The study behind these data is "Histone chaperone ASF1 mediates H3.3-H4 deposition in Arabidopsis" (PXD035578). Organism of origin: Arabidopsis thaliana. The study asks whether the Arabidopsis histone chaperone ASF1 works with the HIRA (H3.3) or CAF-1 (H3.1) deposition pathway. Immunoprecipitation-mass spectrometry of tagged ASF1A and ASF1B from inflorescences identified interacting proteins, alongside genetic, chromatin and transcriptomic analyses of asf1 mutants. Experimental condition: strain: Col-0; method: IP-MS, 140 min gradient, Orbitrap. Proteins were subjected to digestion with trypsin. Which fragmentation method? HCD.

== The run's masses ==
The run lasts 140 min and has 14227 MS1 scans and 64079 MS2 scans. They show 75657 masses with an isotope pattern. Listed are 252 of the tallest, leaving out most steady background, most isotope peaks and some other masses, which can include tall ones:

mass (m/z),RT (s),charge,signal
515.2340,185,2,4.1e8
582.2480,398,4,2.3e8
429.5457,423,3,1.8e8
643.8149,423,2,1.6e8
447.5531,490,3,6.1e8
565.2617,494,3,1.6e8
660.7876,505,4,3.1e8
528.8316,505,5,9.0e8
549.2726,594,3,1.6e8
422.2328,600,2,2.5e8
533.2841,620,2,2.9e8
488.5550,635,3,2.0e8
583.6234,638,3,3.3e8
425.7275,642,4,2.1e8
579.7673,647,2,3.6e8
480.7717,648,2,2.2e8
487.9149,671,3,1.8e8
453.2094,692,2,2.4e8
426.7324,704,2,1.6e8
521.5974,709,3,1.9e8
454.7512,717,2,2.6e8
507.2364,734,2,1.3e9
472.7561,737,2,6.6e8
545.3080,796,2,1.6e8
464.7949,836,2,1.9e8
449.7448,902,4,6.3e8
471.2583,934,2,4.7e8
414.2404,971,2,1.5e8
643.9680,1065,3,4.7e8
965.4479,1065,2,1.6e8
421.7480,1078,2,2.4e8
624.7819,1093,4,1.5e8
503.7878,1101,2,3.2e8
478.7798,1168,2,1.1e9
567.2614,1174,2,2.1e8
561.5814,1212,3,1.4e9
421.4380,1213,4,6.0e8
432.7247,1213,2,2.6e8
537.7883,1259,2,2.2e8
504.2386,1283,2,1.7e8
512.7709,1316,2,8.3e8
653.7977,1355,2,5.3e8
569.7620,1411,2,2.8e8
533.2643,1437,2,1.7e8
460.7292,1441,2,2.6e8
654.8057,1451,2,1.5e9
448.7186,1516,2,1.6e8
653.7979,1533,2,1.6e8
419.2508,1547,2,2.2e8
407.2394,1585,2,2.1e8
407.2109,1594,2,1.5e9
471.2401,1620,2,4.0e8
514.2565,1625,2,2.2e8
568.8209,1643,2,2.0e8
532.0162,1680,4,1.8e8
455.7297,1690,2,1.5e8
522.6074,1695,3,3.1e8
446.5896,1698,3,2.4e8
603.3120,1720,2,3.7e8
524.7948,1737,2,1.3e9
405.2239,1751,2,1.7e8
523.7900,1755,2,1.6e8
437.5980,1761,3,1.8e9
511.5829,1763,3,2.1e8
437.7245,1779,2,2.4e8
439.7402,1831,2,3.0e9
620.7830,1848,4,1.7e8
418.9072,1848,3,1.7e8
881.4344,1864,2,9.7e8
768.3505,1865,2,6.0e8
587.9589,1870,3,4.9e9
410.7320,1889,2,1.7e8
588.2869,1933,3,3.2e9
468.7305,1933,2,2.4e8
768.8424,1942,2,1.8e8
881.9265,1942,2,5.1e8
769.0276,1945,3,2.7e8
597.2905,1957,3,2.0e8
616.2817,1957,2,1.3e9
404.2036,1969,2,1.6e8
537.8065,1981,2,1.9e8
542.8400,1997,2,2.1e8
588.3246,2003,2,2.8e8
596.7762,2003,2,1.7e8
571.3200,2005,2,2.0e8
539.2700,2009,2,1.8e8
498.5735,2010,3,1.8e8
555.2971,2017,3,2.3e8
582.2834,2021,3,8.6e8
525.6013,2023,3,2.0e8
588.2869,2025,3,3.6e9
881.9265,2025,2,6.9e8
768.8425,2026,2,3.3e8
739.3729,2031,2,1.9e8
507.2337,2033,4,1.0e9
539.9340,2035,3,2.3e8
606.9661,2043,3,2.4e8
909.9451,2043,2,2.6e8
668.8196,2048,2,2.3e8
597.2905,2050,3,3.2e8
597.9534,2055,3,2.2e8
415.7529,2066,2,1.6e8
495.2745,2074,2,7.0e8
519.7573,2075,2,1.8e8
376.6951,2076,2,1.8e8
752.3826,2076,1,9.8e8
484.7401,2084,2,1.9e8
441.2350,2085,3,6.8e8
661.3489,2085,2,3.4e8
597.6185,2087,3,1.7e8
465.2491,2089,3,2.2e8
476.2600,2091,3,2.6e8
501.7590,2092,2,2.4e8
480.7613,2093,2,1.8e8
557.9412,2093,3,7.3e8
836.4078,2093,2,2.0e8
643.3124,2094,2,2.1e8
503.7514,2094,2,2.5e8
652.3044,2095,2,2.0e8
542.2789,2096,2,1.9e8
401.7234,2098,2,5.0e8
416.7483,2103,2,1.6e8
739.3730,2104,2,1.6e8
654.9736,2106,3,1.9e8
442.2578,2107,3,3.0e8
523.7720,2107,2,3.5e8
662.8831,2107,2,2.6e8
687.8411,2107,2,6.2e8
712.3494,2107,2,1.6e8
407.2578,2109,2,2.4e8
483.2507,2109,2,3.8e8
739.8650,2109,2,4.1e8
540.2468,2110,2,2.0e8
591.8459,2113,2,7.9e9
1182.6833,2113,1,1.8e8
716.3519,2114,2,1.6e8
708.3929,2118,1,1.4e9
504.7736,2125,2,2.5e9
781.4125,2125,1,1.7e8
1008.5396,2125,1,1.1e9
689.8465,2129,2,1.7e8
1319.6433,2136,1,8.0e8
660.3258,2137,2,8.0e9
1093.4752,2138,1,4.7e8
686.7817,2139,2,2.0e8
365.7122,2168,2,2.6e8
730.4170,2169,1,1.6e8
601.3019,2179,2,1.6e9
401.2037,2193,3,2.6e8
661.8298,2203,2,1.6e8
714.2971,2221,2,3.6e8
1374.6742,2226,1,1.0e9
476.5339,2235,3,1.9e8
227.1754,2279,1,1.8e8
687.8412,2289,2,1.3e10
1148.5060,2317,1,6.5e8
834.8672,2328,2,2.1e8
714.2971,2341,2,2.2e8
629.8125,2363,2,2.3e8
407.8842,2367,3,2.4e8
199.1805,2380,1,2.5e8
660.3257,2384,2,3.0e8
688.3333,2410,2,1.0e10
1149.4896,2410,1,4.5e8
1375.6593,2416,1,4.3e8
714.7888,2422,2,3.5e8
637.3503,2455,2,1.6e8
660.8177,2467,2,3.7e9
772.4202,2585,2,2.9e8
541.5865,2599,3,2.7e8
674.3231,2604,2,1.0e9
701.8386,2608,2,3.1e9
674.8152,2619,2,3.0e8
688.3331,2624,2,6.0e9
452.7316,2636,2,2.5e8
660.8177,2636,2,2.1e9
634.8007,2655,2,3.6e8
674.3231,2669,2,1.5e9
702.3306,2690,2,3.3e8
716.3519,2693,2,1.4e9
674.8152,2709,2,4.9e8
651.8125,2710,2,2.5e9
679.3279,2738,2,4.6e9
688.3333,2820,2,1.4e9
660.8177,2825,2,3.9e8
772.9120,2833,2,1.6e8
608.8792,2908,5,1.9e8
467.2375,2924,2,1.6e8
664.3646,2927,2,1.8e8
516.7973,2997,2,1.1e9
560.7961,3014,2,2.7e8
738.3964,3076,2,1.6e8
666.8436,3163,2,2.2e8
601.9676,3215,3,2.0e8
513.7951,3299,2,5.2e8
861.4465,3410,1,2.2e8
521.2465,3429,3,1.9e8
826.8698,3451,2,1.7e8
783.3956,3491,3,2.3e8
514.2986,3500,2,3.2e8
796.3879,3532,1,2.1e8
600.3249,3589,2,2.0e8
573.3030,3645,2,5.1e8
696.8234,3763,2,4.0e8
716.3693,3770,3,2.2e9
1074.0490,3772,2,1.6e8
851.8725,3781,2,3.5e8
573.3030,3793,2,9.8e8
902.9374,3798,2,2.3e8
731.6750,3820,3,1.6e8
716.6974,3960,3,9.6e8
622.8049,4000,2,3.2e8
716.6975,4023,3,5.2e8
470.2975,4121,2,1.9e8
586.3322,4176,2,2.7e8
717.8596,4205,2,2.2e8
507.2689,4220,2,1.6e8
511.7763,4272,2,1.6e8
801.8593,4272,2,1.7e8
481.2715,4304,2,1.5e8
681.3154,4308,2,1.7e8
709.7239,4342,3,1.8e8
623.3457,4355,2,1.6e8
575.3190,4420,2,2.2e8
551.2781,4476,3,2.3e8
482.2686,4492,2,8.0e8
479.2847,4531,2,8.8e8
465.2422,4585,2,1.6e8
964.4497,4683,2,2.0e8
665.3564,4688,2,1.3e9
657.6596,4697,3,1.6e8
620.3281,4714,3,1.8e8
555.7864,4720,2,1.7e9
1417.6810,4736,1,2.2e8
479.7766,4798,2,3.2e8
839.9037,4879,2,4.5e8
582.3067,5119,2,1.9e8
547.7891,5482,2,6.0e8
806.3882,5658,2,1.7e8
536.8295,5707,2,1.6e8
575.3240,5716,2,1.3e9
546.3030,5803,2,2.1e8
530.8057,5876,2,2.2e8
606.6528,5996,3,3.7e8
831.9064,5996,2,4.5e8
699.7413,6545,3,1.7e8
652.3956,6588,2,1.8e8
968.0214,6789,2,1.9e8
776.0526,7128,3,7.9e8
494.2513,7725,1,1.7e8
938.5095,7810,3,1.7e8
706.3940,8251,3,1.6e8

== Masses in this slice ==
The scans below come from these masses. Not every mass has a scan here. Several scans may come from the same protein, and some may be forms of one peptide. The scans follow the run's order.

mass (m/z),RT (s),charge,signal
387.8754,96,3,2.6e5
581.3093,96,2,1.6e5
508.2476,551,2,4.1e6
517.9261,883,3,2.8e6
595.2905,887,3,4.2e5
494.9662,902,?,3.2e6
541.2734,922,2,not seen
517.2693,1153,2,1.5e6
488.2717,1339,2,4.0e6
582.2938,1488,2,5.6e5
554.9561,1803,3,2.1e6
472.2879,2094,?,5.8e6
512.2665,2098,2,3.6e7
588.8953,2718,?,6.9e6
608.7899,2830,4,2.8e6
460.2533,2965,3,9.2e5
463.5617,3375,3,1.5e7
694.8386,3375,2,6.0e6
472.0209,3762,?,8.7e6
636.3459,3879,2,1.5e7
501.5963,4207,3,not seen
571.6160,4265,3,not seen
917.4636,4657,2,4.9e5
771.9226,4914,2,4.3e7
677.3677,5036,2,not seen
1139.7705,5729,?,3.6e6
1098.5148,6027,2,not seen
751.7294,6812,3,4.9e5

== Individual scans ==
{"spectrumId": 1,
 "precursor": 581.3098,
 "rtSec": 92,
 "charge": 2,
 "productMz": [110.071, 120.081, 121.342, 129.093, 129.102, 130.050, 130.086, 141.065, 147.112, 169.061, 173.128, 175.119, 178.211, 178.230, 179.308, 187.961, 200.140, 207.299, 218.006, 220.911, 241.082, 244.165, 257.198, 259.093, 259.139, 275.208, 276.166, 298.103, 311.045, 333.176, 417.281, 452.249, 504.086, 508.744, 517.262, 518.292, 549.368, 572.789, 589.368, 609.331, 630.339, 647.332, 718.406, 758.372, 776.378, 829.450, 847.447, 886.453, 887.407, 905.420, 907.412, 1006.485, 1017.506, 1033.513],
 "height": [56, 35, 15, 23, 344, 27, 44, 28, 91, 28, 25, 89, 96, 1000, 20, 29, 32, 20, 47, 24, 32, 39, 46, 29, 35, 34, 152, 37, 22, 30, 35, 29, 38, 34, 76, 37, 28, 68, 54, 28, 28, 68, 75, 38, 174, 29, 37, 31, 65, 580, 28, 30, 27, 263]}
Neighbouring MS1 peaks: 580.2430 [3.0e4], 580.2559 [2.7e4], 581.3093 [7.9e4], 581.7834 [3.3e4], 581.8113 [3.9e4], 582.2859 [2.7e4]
Sequences that fit: {"KKEEELETR": "99%"}
From: High mobility group B protein 6 (HMGB6, Q9SUP7)
Peak annotations:
- 175.119: y1
- 257.198: b2
- 259.139: y2-NH3
- 276.166: y2
- 508.744: y8-NH3(2+)
- 517.262: y8(2+)
- 518.292: y4
- 572.789: precursor-NH3(2+)
- 647.332: y5
- 758.372: y6-H2O
- 776.378: y6
- 886.453: b7
- 887.407: y7-H2O
- 905.420: y7
- 1033.513: y8
Probable second peptide in the scan: EGEEETAAAKK, 2+, precursor 581.78. Ions: y1 147.112, y2 275.208, y4 417.281, y6 589.368, y7 718.406, y8 847.447

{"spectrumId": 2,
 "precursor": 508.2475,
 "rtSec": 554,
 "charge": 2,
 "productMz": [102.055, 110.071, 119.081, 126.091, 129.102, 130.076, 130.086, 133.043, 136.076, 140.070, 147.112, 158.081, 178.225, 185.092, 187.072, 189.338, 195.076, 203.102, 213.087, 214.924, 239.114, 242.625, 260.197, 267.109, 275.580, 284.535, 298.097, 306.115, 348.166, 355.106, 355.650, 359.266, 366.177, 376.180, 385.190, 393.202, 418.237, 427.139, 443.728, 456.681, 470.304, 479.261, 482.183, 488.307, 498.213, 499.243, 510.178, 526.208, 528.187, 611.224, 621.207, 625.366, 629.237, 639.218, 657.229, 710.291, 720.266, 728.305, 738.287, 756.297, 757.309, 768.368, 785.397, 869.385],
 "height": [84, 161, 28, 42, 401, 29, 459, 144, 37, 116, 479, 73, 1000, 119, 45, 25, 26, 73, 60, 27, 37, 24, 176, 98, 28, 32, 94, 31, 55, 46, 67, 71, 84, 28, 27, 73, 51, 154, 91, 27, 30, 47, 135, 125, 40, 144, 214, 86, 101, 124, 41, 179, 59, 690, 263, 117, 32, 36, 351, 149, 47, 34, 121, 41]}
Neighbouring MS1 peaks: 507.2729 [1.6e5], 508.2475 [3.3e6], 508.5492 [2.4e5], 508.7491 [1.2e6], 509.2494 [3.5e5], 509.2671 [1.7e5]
Sequences that fit: {"NHM(+15.99)EEVIK": "90%"}
From: Phosphatidylinositol 3,4,5-trisphosphate 3-phosphatase and protein-tyrosine-phosphatase PTEN2B (PTEN2B, Q8H106)
Peak annotations:
- 102.055: E immonium
- 110.071: H immonium
- 129.102: y1-H2O
- 130.086: y1-NH3
- 147.112: y1
- 260.197: y2
- 359.266: y3
- 488.307: y4
- 499.243: precursor-H2O(2+)
- 510.178: b4-H2O
- 528.187: b4
- 629.237: a5
- 639.218: b5-H2O
- 657.229: b5
- 728.305: a6
- 738.287: b6-H2O
- 756.297: b6
- 869.385: b7

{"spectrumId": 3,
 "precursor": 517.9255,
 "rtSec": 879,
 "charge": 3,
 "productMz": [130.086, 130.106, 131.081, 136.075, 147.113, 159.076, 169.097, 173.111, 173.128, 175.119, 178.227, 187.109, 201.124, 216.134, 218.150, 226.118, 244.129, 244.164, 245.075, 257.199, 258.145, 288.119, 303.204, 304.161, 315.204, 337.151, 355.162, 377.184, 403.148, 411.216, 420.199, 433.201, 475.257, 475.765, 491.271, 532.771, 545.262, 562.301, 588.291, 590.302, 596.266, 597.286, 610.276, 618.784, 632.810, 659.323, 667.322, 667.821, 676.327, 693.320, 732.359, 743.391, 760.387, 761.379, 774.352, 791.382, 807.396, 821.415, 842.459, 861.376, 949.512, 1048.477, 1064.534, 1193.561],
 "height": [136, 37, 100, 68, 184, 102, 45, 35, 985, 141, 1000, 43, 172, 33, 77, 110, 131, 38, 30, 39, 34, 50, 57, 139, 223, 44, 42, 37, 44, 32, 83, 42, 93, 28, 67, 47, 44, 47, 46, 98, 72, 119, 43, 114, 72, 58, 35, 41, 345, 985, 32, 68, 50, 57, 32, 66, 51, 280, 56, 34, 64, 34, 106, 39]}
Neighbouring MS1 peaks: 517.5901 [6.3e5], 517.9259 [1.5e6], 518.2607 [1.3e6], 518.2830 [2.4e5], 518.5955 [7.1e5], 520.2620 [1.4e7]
Sequences that fit: {"SLSAEDKKPYEER": "99%"}
From: High mobility group B protein 6 (HMGB6, Q9SUP7)
Peak annotations:
- 131.081: SA-CO internal
- 136.075: Y immonium
- 159.076: SA internal
- 173.128: a2
- 175.119: y1
- 201.124: b2
- 216.134: DK-CO internal
- 244.129: DK internal
- 245.075: ED internal
- 257.199: KK internal
- 288.119: SAE internal
- 304.161: y2
- 403.148: SAED internal
- 433.201: y3
- 475.257: y7(2+)
- 532.771: y8(2+)
- 588.291: y9-H2O(2+)
- 596.266: y4
- 632.810: y10(2+)
- 667.322: y11-H2O(2+)
- 667.821: y11-H2O(2+) iso1
- 676.327: y11(2+)
- 693.320: y5
- 821.415: y6
- 949.512: y7
- 1064.534: y8

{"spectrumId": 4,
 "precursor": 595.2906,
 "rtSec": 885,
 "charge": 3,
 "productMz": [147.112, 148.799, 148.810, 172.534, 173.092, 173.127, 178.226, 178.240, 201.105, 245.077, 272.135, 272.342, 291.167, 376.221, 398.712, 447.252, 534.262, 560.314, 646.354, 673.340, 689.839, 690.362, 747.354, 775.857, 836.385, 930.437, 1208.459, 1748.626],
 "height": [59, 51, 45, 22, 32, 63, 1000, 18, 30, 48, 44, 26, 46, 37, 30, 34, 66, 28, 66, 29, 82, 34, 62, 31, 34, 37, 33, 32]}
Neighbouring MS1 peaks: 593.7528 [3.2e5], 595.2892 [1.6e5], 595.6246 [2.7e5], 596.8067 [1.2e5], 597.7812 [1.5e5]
Sequences that fit: {"RDGPVRDEAAPVDDGSK": "90%"}
From: hypothetical protein (AT9943_LOCUS10908, A0A7G2ENQ0)
Peak annotations:
- 147.112: y1
- 272.135: b2
- 291.167: y3
- 398.712: b7(2+)
- 534.262: b10(2+)
- 689.839: b13(2+)
- 747.354: b14(2+)
- 775.857: b15(2+)

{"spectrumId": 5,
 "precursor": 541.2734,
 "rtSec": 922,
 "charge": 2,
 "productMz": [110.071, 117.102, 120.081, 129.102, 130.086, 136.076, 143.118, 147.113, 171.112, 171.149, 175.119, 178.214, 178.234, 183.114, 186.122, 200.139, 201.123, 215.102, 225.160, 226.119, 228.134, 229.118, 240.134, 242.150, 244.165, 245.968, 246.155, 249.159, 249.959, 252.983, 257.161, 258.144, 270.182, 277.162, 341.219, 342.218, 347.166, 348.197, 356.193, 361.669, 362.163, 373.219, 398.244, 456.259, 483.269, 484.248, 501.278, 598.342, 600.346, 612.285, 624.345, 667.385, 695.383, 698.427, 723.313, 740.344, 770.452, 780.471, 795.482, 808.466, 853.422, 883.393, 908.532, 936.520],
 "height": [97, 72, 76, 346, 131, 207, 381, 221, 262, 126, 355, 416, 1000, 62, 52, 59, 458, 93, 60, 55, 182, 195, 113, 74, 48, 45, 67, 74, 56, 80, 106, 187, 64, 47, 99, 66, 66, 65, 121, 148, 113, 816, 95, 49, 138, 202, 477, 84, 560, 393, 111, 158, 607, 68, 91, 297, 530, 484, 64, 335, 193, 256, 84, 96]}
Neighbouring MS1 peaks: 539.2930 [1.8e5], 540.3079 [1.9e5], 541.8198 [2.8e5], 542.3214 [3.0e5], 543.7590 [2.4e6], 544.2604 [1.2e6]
Sequences that fit: {"DIIQAGHGDR": "98%"}
From: ASI1-immunoprecipitated protein 3 (AIPP3, Q8RXT5)
Peak annotations:
- 110.071: H immonium
- 175.119: y1
- 201.123: a2
- 229.118: b2
- 347.166: y3
- 361.669: y7-H2O(2+)
- 362.163: y7-NH3(2+)
- 612.285: y6
- 723.313: y7-NH3
- 740.344: y7
- 853.422: y8

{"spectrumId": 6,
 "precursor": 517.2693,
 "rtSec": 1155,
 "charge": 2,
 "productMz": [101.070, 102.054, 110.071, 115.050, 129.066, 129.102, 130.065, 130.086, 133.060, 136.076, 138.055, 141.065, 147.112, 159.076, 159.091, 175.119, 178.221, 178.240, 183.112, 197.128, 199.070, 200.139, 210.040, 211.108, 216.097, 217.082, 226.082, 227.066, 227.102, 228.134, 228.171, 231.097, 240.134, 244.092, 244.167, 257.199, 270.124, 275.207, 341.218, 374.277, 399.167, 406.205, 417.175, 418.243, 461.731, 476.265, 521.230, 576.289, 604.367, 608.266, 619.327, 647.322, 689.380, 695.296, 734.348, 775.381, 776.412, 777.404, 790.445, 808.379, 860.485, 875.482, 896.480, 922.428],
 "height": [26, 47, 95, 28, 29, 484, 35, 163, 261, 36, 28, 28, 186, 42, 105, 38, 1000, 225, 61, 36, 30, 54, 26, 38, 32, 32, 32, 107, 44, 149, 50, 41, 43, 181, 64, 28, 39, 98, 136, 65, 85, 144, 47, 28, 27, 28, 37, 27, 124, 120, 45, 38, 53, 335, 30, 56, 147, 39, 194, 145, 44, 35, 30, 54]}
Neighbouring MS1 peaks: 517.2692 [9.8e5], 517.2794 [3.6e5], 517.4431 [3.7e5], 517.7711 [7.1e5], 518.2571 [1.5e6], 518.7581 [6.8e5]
Sequences that fit: {"DQWTEVKK": "85%", "something unlisted": "15%"}
From: High mobility group B protein 6 (HMGB6, Q9SUP7)
Peak annotations:
- 101.070: Q immonium
- 102.054: E immonium
- 129.102: y1-H2O
- 130.086: y1-NH3
- 147.112: y1
- 159.091: W immonium
- 216.097: a2
- 226.082: b2-H2O
- 227.066: b2-NH3
- 244.092: b2
- 257.199: y2-H2O
- 275.207: y2
- 374.277: y3
- 399.167: WTE-H2O internal
- 417.175: WTE internal
- 604.367: y5
- 790.445: y6
Probable second peptide in the scan: LNISSDSSGR, 2+, precursor 518.26. Ions: y1 175.119, b2 228.134, b3 341.218, y4 406.205, y5 521.230, y6 608.266, y7 695.296, y8 808.379

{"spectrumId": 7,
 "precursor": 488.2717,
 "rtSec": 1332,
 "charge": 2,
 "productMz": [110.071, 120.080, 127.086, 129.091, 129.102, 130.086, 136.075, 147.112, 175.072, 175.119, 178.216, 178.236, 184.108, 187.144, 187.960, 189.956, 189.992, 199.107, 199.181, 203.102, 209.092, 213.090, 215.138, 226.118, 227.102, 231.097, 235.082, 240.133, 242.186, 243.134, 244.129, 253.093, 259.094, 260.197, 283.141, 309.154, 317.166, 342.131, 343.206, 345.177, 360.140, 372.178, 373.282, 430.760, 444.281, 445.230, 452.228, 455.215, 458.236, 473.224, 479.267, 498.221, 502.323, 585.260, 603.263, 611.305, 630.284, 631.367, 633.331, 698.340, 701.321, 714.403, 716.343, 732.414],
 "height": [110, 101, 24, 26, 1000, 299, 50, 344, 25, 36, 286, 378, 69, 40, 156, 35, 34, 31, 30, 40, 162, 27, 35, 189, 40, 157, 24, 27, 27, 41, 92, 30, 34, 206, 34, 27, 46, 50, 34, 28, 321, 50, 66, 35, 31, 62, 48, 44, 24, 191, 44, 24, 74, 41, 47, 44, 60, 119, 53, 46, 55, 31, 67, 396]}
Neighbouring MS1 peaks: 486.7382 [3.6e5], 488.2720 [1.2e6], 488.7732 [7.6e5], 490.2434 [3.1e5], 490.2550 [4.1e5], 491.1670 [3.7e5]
Sequences that fit: {"DKTEELLK": "99%"}
From: High mobility group B protein 6 (HMGB6, Q9SUP7)
Peak annotations:
- 129.102: y1-H2O
- 130.086: y1-NH3
- 147.112: y1
- 226.118: b2-H2O
- 227.102: b2-NH3
- 242.186: y2-H2O
- 244.129: b2
- 260.197: y2
- 342.131: TEE-H2O internal
- 345.177: b3
- 360.140: TEE internal
- 372.178: EEL internal
- 373.282: y3
- 430.760: y7(2+)
- 473.224: TEEL internal
- 479.267: precursor-H2O(2+)
- 502.323: y4
- 603.263: b5
- 631.367: y5
- 698.340: b6-H2O
- 714.403: y6-H2O
- 716.343: b6
- 732.414: y6

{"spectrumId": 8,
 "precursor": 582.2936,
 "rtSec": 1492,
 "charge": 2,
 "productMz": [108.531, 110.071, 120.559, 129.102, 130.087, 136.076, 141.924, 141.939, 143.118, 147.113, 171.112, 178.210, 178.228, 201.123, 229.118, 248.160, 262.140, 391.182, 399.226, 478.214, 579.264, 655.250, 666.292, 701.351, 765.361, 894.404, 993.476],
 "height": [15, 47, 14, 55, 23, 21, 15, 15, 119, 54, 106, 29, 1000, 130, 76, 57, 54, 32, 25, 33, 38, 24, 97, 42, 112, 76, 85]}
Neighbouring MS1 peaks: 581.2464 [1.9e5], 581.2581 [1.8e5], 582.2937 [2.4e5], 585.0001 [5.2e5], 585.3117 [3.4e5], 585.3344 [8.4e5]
Sequences that fit: {"AVVEVSTSEDK": "99%"}
From: Rho GTPase-activating protein REN1 (REN1, F4JQZ3)
Peak annotations:
- 129.102: y1-H2O
- 130.087: y1-NH3
- 143.118: a2
- 147.113: y1
- 171.112: b2
- 262.140: y2
- 391.182: y3
- 399.226: b4
- 478.214: y4
- 579.264: y5
- 666.292: y6
- 765.361: y7
- 894.404: y8
- 993.476: y9

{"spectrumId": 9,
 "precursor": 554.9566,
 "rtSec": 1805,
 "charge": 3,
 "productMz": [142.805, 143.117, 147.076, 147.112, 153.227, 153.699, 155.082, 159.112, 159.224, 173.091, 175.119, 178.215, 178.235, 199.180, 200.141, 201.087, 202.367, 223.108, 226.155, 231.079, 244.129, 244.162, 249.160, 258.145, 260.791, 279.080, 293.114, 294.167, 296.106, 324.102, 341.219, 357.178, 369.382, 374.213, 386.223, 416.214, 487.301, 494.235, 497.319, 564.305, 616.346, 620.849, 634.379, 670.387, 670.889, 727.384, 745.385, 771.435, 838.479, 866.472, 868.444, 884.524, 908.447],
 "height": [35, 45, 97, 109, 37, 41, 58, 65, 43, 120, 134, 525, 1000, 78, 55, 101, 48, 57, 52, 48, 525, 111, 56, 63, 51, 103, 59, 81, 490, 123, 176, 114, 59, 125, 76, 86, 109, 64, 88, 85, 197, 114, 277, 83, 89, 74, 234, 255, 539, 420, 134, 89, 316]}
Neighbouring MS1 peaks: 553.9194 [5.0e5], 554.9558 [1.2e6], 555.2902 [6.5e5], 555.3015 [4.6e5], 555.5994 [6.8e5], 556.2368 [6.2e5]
Sequences that fit: {"C(+57.02)YVLNELHHRPPK": "99%"}
From: Pre-mRNA-processing-splicing factor 8A (PRP8A, Q9SSD2)
Peak annotations:
- 147.112: y1
- 226.155: y2-H2O
- 244.162: y2
- 249.160: y4(2+)
- 296.106: a2
- 324.102: b2
- 341.219: y3
- 357.178: LNE internal
- 386.223: y6(2+)
- 494.235: NELH internal
- 497.319: y4
- 564.305: y9(2+)
- 620.849: y10(2+)
- 634.379: y5
- 670.387: y11(2+)
- 670.889: y11(2+) iso1
- 771.435: y6
- 884.524: y7

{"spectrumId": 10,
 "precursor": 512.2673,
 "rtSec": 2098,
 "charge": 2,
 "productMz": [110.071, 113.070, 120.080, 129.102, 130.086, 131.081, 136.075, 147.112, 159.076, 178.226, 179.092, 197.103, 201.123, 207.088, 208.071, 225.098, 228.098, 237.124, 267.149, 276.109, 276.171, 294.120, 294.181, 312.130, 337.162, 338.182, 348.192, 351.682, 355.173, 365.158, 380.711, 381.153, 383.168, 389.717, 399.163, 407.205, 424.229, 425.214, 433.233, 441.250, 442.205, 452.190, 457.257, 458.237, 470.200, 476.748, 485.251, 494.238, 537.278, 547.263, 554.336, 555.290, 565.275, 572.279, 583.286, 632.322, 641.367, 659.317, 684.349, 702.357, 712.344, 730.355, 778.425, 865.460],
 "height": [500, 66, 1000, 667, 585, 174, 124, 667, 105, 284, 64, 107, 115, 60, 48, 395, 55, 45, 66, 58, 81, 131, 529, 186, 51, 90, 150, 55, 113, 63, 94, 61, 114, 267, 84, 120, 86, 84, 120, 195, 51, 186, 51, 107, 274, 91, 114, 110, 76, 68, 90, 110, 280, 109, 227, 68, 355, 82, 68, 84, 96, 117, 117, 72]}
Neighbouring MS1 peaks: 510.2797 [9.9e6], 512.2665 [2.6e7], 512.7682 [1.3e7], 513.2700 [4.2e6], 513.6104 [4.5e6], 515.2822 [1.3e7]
Sequences that fit: {"ASSHSLFFK": "99%"}
From: Pathogenesis-related thaumatin superfamily protein (At2g28790, A0A1P8B068)
Peak annotations:
- 110.071: H immonium
- 120.080: F immonium
- 129.102: y1-H2O
- 130.086: y1-NH3
- 131.081: a2
- 147.112: y1
- 159.076: b2
- 197.103: SH-CO internal
- 201.123: SL internal
- 207.088: SH-H2O internal
- 225.098: SH internal
- 228.098: b3-H2O
- 276.171: y2-H2O
- 294.120: SSH-H2O internal
- 294.181: y2
- 312.130: SSH internal
- 338.182: HSL internal
- 348.192: SLF internal
- 355.173: a4
- 365.158: b4-H2O
- 380.711: y6-H2O(2+)
- 383.168: b4
- 389.717: y6(2+)
- 399.163: SSHS internal
- 425.214: SHSL internal
- 433.233: y7(2+)
- 441.250: y3
- 442.205: a5
- 452.190: b5-H2O
- 470.200: b5
- 476.748: y8(2+)
- 485.251: HSLF internal
- 554.336: y4
- 555.290: a6
- 565.275: b6-H2O
- 583.286: b6
- 641.367: y5
- 702.357: a7
- 712.344: b7-H2O
- 730.355: b7
- 778.425: y6
- 865.460: y7

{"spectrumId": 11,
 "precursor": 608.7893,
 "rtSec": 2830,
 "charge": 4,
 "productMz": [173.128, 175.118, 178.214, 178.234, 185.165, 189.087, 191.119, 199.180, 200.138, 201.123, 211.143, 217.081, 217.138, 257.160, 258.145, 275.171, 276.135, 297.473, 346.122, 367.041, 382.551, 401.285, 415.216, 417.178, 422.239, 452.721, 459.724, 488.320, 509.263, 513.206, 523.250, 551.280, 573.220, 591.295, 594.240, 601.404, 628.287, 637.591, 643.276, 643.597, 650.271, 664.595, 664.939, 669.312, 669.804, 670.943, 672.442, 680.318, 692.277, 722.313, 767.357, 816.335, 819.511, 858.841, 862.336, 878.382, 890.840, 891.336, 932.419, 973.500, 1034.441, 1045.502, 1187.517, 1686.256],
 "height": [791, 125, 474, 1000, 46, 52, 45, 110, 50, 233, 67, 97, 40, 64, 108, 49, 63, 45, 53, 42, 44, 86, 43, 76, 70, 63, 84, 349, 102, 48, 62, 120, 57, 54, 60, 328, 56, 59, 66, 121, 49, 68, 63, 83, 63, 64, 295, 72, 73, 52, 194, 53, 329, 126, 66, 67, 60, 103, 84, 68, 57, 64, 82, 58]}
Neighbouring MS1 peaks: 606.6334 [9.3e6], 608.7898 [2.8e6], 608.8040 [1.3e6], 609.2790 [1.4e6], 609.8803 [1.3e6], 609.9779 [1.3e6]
Sequences that fit: {"SLVDEGKHEHIYEQSEEFQK": "90%"}
From: Chaperone DnaJ-domain superfamily protein (At5g22080, Q9C580)
Peak annotations:
- 173.128: a2
- 201.123: b2
- 257.160: y2-H2O
- 258.145: y2-NH3
- 275.171: y2
- 346.122: SEE internal
- 415.216: b4
- 422.239: y3
- 551.280: y4
- 680.318: y5
- 767.357: y6
- 878.382: y7-NH3
- 932.419: b16-H2O(2+)
- 1187.517: y9

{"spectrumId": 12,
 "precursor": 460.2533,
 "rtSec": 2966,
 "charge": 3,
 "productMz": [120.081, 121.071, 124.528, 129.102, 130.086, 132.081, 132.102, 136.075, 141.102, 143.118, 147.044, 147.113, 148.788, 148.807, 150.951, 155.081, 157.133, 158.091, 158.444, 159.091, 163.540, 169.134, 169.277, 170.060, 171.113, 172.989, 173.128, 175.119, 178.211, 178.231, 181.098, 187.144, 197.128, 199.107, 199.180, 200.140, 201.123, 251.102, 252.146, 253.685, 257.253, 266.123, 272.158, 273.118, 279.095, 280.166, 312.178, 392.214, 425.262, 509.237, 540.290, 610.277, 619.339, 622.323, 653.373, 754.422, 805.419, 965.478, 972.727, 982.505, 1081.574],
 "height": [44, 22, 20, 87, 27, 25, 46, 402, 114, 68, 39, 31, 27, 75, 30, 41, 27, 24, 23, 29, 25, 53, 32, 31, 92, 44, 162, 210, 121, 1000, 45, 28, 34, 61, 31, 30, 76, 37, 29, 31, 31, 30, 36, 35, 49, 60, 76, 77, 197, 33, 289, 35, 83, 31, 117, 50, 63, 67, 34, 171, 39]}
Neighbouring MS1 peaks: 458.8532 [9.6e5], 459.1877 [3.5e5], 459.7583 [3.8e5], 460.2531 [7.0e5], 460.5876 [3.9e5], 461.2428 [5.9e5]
Sequences that fit: {"VPTVGGNTLDLHR": "99%"}
From: hypothetical protein (AT9943_LOCUS10908, A0A7G2ENQ0)
Peak annotations:
- 158.091: y1-NH3
- 169.134: a2
- 175.119: y1
- 197.128: b2
- 273.118: GNT internal
- 280.166: b3-H2O
- 312.178: y2
- 425.262: y3
- 540.290: y4
- 653.373: y5
- 754.422: y6
- 965.478: y9-NH3
- 982.505: y9
- 1081.574: y10

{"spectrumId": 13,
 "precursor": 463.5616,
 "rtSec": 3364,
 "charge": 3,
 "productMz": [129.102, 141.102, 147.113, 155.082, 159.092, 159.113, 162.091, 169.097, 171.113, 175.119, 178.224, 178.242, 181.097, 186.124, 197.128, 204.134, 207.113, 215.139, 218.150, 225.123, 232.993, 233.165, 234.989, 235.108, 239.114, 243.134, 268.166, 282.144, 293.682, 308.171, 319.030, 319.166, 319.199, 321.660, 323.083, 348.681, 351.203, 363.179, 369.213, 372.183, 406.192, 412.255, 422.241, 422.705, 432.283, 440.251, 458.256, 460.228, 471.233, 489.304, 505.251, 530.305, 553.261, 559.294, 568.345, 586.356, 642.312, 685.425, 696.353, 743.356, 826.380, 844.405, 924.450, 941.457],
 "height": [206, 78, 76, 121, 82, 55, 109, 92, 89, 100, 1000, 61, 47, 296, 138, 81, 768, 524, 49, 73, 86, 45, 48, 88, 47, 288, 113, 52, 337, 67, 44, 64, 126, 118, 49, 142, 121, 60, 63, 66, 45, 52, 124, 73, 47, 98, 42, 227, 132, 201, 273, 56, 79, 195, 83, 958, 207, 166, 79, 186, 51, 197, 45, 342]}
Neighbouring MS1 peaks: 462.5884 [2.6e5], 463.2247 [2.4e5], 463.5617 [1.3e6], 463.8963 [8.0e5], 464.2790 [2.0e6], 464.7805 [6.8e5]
Sequences that fit: {"SFNVPTTHWSGR": "99%"}
From: Pathogenesis-related thaumatin superfamily protein (At2g28790, A0A1P8B068)
Peak annotations:
- 159.092: W immonium
- 175.119: y1
- 207.113: a2
- 235.108: b2
- 321.660: y5(2+)
- 363.179: y6-H2O(2+)
- 372.183: y6(2+)
- 422.705: y7(2+)
- 471.233: y8(2+)
- 505.251: y4
- 642.312: y5
- 743.356: y6
- 844.405: y7
- 941.457: y8
Probable second peptide in the scan: ELVPGLTAK, 2+, precursor 464.28. Ions: y1 147.113, y2 218.150, b2 243.134, y3 319.199, y4 432.283, y5 489.304, y6 586.356, y7 685.425

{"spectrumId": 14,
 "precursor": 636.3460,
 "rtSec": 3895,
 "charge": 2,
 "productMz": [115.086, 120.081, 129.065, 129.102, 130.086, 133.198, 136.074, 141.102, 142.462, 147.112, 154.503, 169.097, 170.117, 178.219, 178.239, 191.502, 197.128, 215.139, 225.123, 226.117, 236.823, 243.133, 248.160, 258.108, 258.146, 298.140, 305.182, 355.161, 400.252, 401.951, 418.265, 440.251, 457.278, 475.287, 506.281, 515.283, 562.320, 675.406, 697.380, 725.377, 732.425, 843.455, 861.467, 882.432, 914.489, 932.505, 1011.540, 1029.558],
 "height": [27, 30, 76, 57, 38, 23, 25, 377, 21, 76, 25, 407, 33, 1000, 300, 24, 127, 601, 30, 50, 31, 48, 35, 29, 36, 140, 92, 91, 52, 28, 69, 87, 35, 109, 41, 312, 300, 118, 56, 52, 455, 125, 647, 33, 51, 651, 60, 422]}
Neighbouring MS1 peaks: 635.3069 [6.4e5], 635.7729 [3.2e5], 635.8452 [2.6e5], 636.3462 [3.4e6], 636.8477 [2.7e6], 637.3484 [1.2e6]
Sequences that fit: {"EIPAEGLSGLGTK": "99%"}
From: Large ribosomal subunit protein eL31x (RPL31C, P51420) (or a close relative)
Peak annotations:
- 129.102: y1-H2O
- 130.086: y1-NH3
- 141.102: PA-CO internal
- 147.112: y1
- 169.097: PA internal
- 215.139: a2
- 225.123: b2-H2O
- 243.133: b2
- 248.160: y2
- 258.108: AEG internal
- 258.146: GLS internal
- 298.140: PAE internal
- 305.182: y3
- 355.161: PAEG internal
- 400.252: y4-H2O
- 418.265: y4
- 457.278: y5-H2O
- 475.287: y5
- 506.281: y11-H2O(2+)
- 515.283: y11(2+)
- 562.320: y6
- 675.406: y7
- 732.425: y8
- 843.455: y9-H2O
- 861.467: y9
- 914.489: y10-H2O
- 932.505: y10
- 1011.540: y11-H2O
- 1029.558: y11

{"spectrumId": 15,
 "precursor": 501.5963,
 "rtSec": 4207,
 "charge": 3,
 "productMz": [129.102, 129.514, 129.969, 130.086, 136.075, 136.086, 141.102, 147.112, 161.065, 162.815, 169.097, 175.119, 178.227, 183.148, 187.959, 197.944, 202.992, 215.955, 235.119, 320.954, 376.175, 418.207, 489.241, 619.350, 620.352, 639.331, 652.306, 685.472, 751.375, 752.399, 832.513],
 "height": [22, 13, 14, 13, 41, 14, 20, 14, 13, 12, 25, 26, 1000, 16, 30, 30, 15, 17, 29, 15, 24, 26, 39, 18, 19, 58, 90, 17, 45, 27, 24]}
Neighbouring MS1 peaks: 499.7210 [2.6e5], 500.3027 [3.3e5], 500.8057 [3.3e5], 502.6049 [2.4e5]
Sequences that fit: {"HPVSAFLVYANER": "99%"}
From: High mobility group B protein 6 (HMGB6, Q9SUP7)
Peak annotations:
- 136.075: Y immonium
- 175.119: y1
- 235.119: b2
- 418.207: y3
- 489.241: y4
- 639.331: b6
- 652.306: y5
- 751.375: y6

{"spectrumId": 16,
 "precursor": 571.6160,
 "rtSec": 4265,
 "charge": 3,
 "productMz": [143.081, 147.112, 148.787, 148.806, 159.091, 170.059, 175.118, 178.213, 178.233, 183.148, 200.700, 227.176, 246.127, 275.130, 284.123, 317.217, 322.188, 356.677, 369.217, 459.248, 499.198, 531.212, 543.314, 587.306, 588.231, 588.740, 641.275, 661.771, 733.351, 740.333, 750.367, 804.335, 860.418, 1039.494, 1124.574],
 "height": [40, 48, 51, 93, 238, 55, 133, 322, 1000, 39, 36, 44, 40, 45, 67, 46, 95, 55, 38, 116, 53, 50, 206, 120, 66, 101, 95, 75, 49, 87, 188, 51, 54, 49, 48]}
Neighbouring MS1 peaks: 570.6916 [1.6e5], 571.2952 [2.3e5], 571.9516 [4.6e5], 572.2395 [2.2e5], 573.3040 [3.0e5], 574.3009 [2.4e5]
Sequences that fit: {"AAVM(+15.99)HDVLDAMPEGIK": "99%"}
From: Pre-mRNA-processing-splicing factor 8A (PRP8A, Q9SSD2)
Peak annotations:
- 143.081: b2
- 147.112: y1
- 317.217: y3
- 543.314: y5
- 641.275: b6
- 740.333: b7
- 860.418: y8
- 1039.494: b10

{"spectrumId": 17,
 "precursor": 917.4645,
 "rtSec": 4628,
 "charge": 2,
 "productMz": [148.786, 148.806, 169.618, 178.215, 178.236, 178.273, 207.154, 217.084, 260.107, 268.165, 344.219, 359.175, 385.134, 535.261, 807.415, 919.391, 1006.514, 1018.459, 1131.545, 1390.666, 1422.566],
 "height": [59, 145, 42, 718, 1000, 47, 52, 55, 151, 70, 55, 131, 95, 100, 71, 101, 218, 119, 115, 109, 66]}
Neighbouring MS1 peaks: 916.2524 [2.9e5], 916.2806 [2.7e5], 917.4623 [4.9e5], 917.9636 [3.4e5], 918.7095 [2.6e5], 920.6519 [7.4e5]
Sequences that fit: no reliable match

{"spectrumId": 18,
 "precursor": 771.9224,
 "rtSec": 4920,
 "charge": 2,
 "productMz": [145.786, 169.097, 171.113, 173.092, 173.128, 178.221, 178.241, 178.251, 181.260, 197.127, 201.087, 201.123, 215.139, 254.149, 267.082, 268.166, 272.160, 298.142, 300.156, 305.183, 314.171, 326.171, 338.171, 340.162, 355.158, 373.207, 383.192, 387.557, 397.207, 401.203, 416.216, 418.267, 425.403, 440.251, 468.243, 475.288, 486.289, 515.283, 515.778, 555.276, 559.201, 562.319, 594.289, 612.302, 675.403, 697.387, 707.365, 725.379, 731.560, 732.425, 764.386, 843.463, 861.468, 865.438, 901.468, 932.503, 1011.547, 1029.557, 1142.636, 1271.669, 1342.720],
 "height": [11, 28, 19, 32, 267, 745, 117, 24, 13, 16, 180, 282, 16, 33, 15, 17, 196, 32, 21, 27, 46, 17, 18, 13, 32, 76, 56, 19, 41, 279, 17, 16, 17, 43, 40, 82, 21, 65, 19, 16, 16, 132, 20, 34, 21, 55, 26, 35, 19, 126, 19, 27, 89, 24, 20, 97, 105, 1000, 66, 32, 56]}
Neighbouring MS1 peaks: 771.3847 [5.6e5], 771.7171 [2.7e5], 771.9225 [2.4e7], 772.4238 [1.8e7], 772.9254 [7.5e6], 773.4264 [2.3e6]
Compared with scan 14, this peptide measures about 271.15 Da heavier. The peaks in common include that scan's y5, y6, y7, y8, y9, y10, y11 and y11(2+).
Sequences that fit: {"TVAEIPAEGLSGLGTK": "99%"}
From: Large ribosomal subunit protein eL31x (RPL31C, P51420) (or a close relative)
Peak annotations:
- 169.097: PA internal
- 171.113: VA internal
- 173.092: AE-CO internal
- 173.128: a2
- 201.087: AE internal
- 201.123: b2
- 254.149: b3-H2O
- 272.160: b3
- 300.156: VAE internal
- 305.183: y3
- 314.171: AEI internal
- 355.158: PAEG internal
- 373.207: a4
- 383.192: b4-H2O
- 401.203: b4
- 418.267: y4
- 468.243: PAEGL internal
- 475.288: y5
- 515.283: y11(2+)
- 555.276: PAEGLS internal
- 562.319: y6
- 675.403: y7
- 732.425: y8
- 843.463: y9-H2O
- 861.468: y9
- 932.503: y10
- 1011.547: y11-H2O
- 1029.557: y11
- 1142.636: y12
- 1342.720: y14

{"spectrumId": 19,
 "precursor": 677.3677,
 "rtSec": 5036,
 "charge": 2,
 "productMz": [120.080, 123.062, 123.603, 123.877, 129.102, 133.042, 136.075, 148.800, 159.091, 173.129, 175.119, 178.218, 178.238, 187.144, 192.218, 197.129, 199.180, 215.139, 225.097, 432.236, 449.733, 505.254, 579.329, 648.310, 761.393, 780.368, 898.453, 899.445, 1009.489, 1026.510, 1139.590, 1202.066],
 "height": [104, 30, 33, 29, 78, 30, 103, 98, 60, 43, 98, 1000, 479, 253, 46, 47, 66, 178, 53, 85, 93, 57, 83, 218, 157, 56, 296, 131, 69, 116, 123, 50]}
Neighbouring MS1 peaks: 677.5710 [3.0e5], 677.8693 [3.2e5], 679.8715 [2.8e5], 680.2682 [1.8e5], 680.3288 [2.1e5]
Sequences that fit: {"TILQHLSEAWR": "99%"}
From: Pre-mRNA-processing-splicing factor 8A (PRP8A, Q9SSD2) (or a close relative)
Peak annotations:
- 159.091: W immonium
- 175.119: y1
- 187.144: a2
- 197.129: b2-H2O
- 215.139: b2
- 432.236: y3
- 449.733: y7(2+)
- 648.310: y5
- 761.393: y6
- 898.453: y7
- 1009.489: y8-NH3
- 1026.510: y8
- 1139.590: y9

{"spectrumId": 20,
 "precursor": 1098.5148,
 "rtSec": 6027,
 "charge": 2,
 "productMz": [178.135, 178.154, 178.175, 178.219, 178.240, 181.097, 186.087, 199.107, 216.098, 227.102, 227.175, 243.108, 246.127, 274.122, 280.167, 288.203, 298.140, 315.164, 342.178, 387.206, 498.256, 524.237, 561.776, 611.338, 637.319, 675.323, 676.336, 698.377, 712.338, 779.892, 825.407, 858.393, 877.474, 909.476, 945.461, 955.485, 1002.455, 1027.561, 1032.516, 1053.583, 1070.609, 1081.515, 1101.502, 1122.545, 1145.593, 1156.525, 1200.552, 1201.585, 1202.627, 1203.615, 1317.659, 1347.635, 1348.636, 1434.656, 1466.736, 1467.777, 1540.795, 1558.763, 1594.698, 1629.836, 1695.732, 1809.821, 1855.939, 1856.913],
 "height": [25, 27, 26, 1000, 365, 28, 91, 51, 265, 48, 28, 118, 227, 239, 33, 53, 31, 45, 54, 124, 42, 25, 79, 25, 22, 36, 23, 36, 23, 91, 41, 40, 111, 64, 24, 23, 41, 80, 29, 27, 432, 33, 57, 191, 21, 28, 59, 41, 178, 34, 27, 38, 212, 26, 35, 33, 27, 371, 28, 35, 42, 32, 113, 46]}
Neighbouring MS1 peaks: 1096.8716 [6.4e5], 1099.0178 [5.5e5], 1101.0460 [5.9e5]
Sequences that fit: {"C(+57.02)IILTC(+57.02)SFTPGSC(+57.02)SLTSYK as its M+1 isotope": "99%"}
From: Pre-mRNA-processing-splicing factor 8A (PRP8A, Q9SSD2) (or a close relative)
Peak annotations:
- 246.127: a2
- 274.122: b2
- 387.206: b3
- 498.256: y4
- 611.338: y5
- 698.377: y6
- 858.393: y7
- 1002.455: y9
- 1200.552: y11
- 1347.635: y12
- 1348.636: y12 iso1
- 1434.656: y13
- 1594.698: y14
- 1695.732: y15

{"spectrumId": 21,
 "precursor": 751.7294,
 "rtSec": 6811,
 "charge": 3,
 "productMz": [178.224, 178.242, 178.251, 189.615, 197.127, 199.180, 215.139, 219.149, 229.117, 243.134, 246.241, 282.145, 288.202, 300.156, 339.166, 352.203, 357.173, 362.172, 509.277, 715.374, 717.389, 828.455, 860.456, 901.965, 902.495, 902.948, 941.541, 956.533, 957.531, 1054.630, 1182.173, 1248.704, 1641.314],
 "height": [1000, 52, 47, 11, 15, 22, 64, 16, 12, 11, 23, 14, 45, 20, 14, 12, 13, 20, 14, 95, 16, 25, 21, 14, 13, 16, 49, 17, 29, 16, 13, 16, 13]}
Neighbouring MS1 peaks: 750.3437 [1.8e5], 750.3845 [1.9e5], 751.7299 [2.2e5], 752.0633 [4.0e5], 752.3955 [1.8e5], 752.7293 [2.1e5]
Sequences that fit: {"EIGGLGMLSM(+15.99)GHILIPQSDLR": "45%", "EIGGLGM(+15.99)LSMGHILIPQSDLR": "45%"}
From: Pre-mRNA-processing-splicing factor 8A (PRP8A, Q9SSD2) (or a close relative)
Peak annotations (top candidate):
- 215.139: a2
- 243.134: b2
- 282.145: b3-H2O
- 288.202: y2
- 300.156: b3
- 339.166: b4-H2O
- 357.173: b4
- 509.277: b6-H2O
- 715.374: y6
- 828.455: y7
- 941.541: y8
- 1054.630: y9
- 1248.704: y11

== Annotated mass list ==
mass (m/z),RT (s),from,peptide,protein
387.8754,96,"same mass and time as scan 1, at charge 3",KKEEELETR,HMGB6
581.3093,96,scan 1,KKEEELETR,HMGB6
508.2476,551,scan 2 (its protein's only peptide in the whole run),NHM(+15.99)EEVIK,PTEN2B (rests on one peptide)
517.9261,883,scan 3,SLSAEDKKPYEER,HMGB6
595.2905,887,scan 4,RDGPVRDEAAPVDDGSK,hypothetical protein (A0A7G2ENQ0)
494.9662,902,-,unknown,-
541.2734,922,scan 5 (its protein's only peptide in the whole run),DIIQAGHGDR,AIPP3 (rests on one peptide)
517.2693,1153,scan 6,DQWTEVKK,HMGB6
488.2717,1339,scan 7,DKTEELLK,HMGB6
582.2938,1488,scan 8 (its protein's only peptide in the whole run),AVVEVSTSEDK,REN1 (rests on one peptide)
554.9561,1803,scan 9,C(+57.02)YVLNELHHRPPK,PRP8A
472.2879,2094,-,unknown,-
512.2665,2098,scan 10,ASSHSLFFK,Pathogenesis-related thaumatin superfamily protein (A0A1P8B068)
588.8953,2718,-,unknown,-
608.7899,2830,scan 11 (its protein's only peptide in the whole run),SLVDEGKHEHIYEQSEEFQK,Chaperone DnaJ-domain superfamily protein (Q9C580) (rests on one peptide)
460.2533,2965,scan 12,VPTVGGNTLDLHR,hypothetical protein (A0A7G2ENQ0)
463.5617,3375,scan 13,SFNVPTTHWSGR,Pathogenesis-related thaumatin superfamily protein (A0A1P8B068)
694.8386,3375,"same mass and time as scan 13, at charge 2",SFNVPTTHWSGR,Pathogenesis-related thaumatin superfamily protein (A0A1P8B068)
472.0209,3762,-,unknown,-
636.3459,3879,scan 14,EIPAEGLSGLGTK,RPL31C (or a close relative)
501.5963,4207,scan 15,HPVSAFLVYANER,HMGB6
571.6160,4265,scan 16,AAVM(+15.99)HDVLDAMPEGIK,PRP8A
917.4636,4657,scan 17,unknown,-
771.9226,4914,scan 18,TVAEIPAEGLSGLGTK,RPL31C (or a close relative)
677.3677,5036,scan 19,TILQHLSEAWR,PRP8A (or a close relative)
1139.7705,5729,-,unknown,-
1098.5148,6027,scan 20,C(+57.02)IILTC(+57.02)SFTPGSC(+57.02)SLTSYK as its M+1 isotope,PRP8A (or a close relative)
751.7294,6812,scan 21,EIGGLGMLSM(+15.99)GHILIPQSDLR (site uncertain),PRP8A (or a close relative)

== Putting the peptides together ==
- Scans 1, 3, 6, 7 and 15: 5 peptides of High mobility group B protein 6 (HMGB6, Q9SUP7). These scans cover residues 63-70, 78-86, 151-158, 178-190 and 257-269 of its 456 residues.
- Scans 4 and 12: 2 peptides of hypothetical protein (AT9943_LOCUS10908, A0A7G2ENQ0). These scans cover residues 67-83 and 462-474 of its 718 residues.
- Scans 9, 16, 19, 20 and 21: 5 peptides of Pre-mRNA-processing-splicing factor 8A (PRP8A, Q9SSD2). These scans cover residues 476-488, 710-725, 731-741, 1345-1365 and 2235-2253 of its 2359 residues. 3 of the peptides could also come from a close relative.
- Scans 10 and 13: 2 peptides of Pathogenesis-related thaumatin superfamily protein (At2g28790, A0A1P8B068). These scans cover residues 91-102 and 234-242 of its 274 residues.
- Scans 14 and 18: 2 peptides of Large ribosomal subunit protein eL31x (RPL31C, P51420). These scans cover residues 98-113 of its 119 residues. Each could also come from a close relative.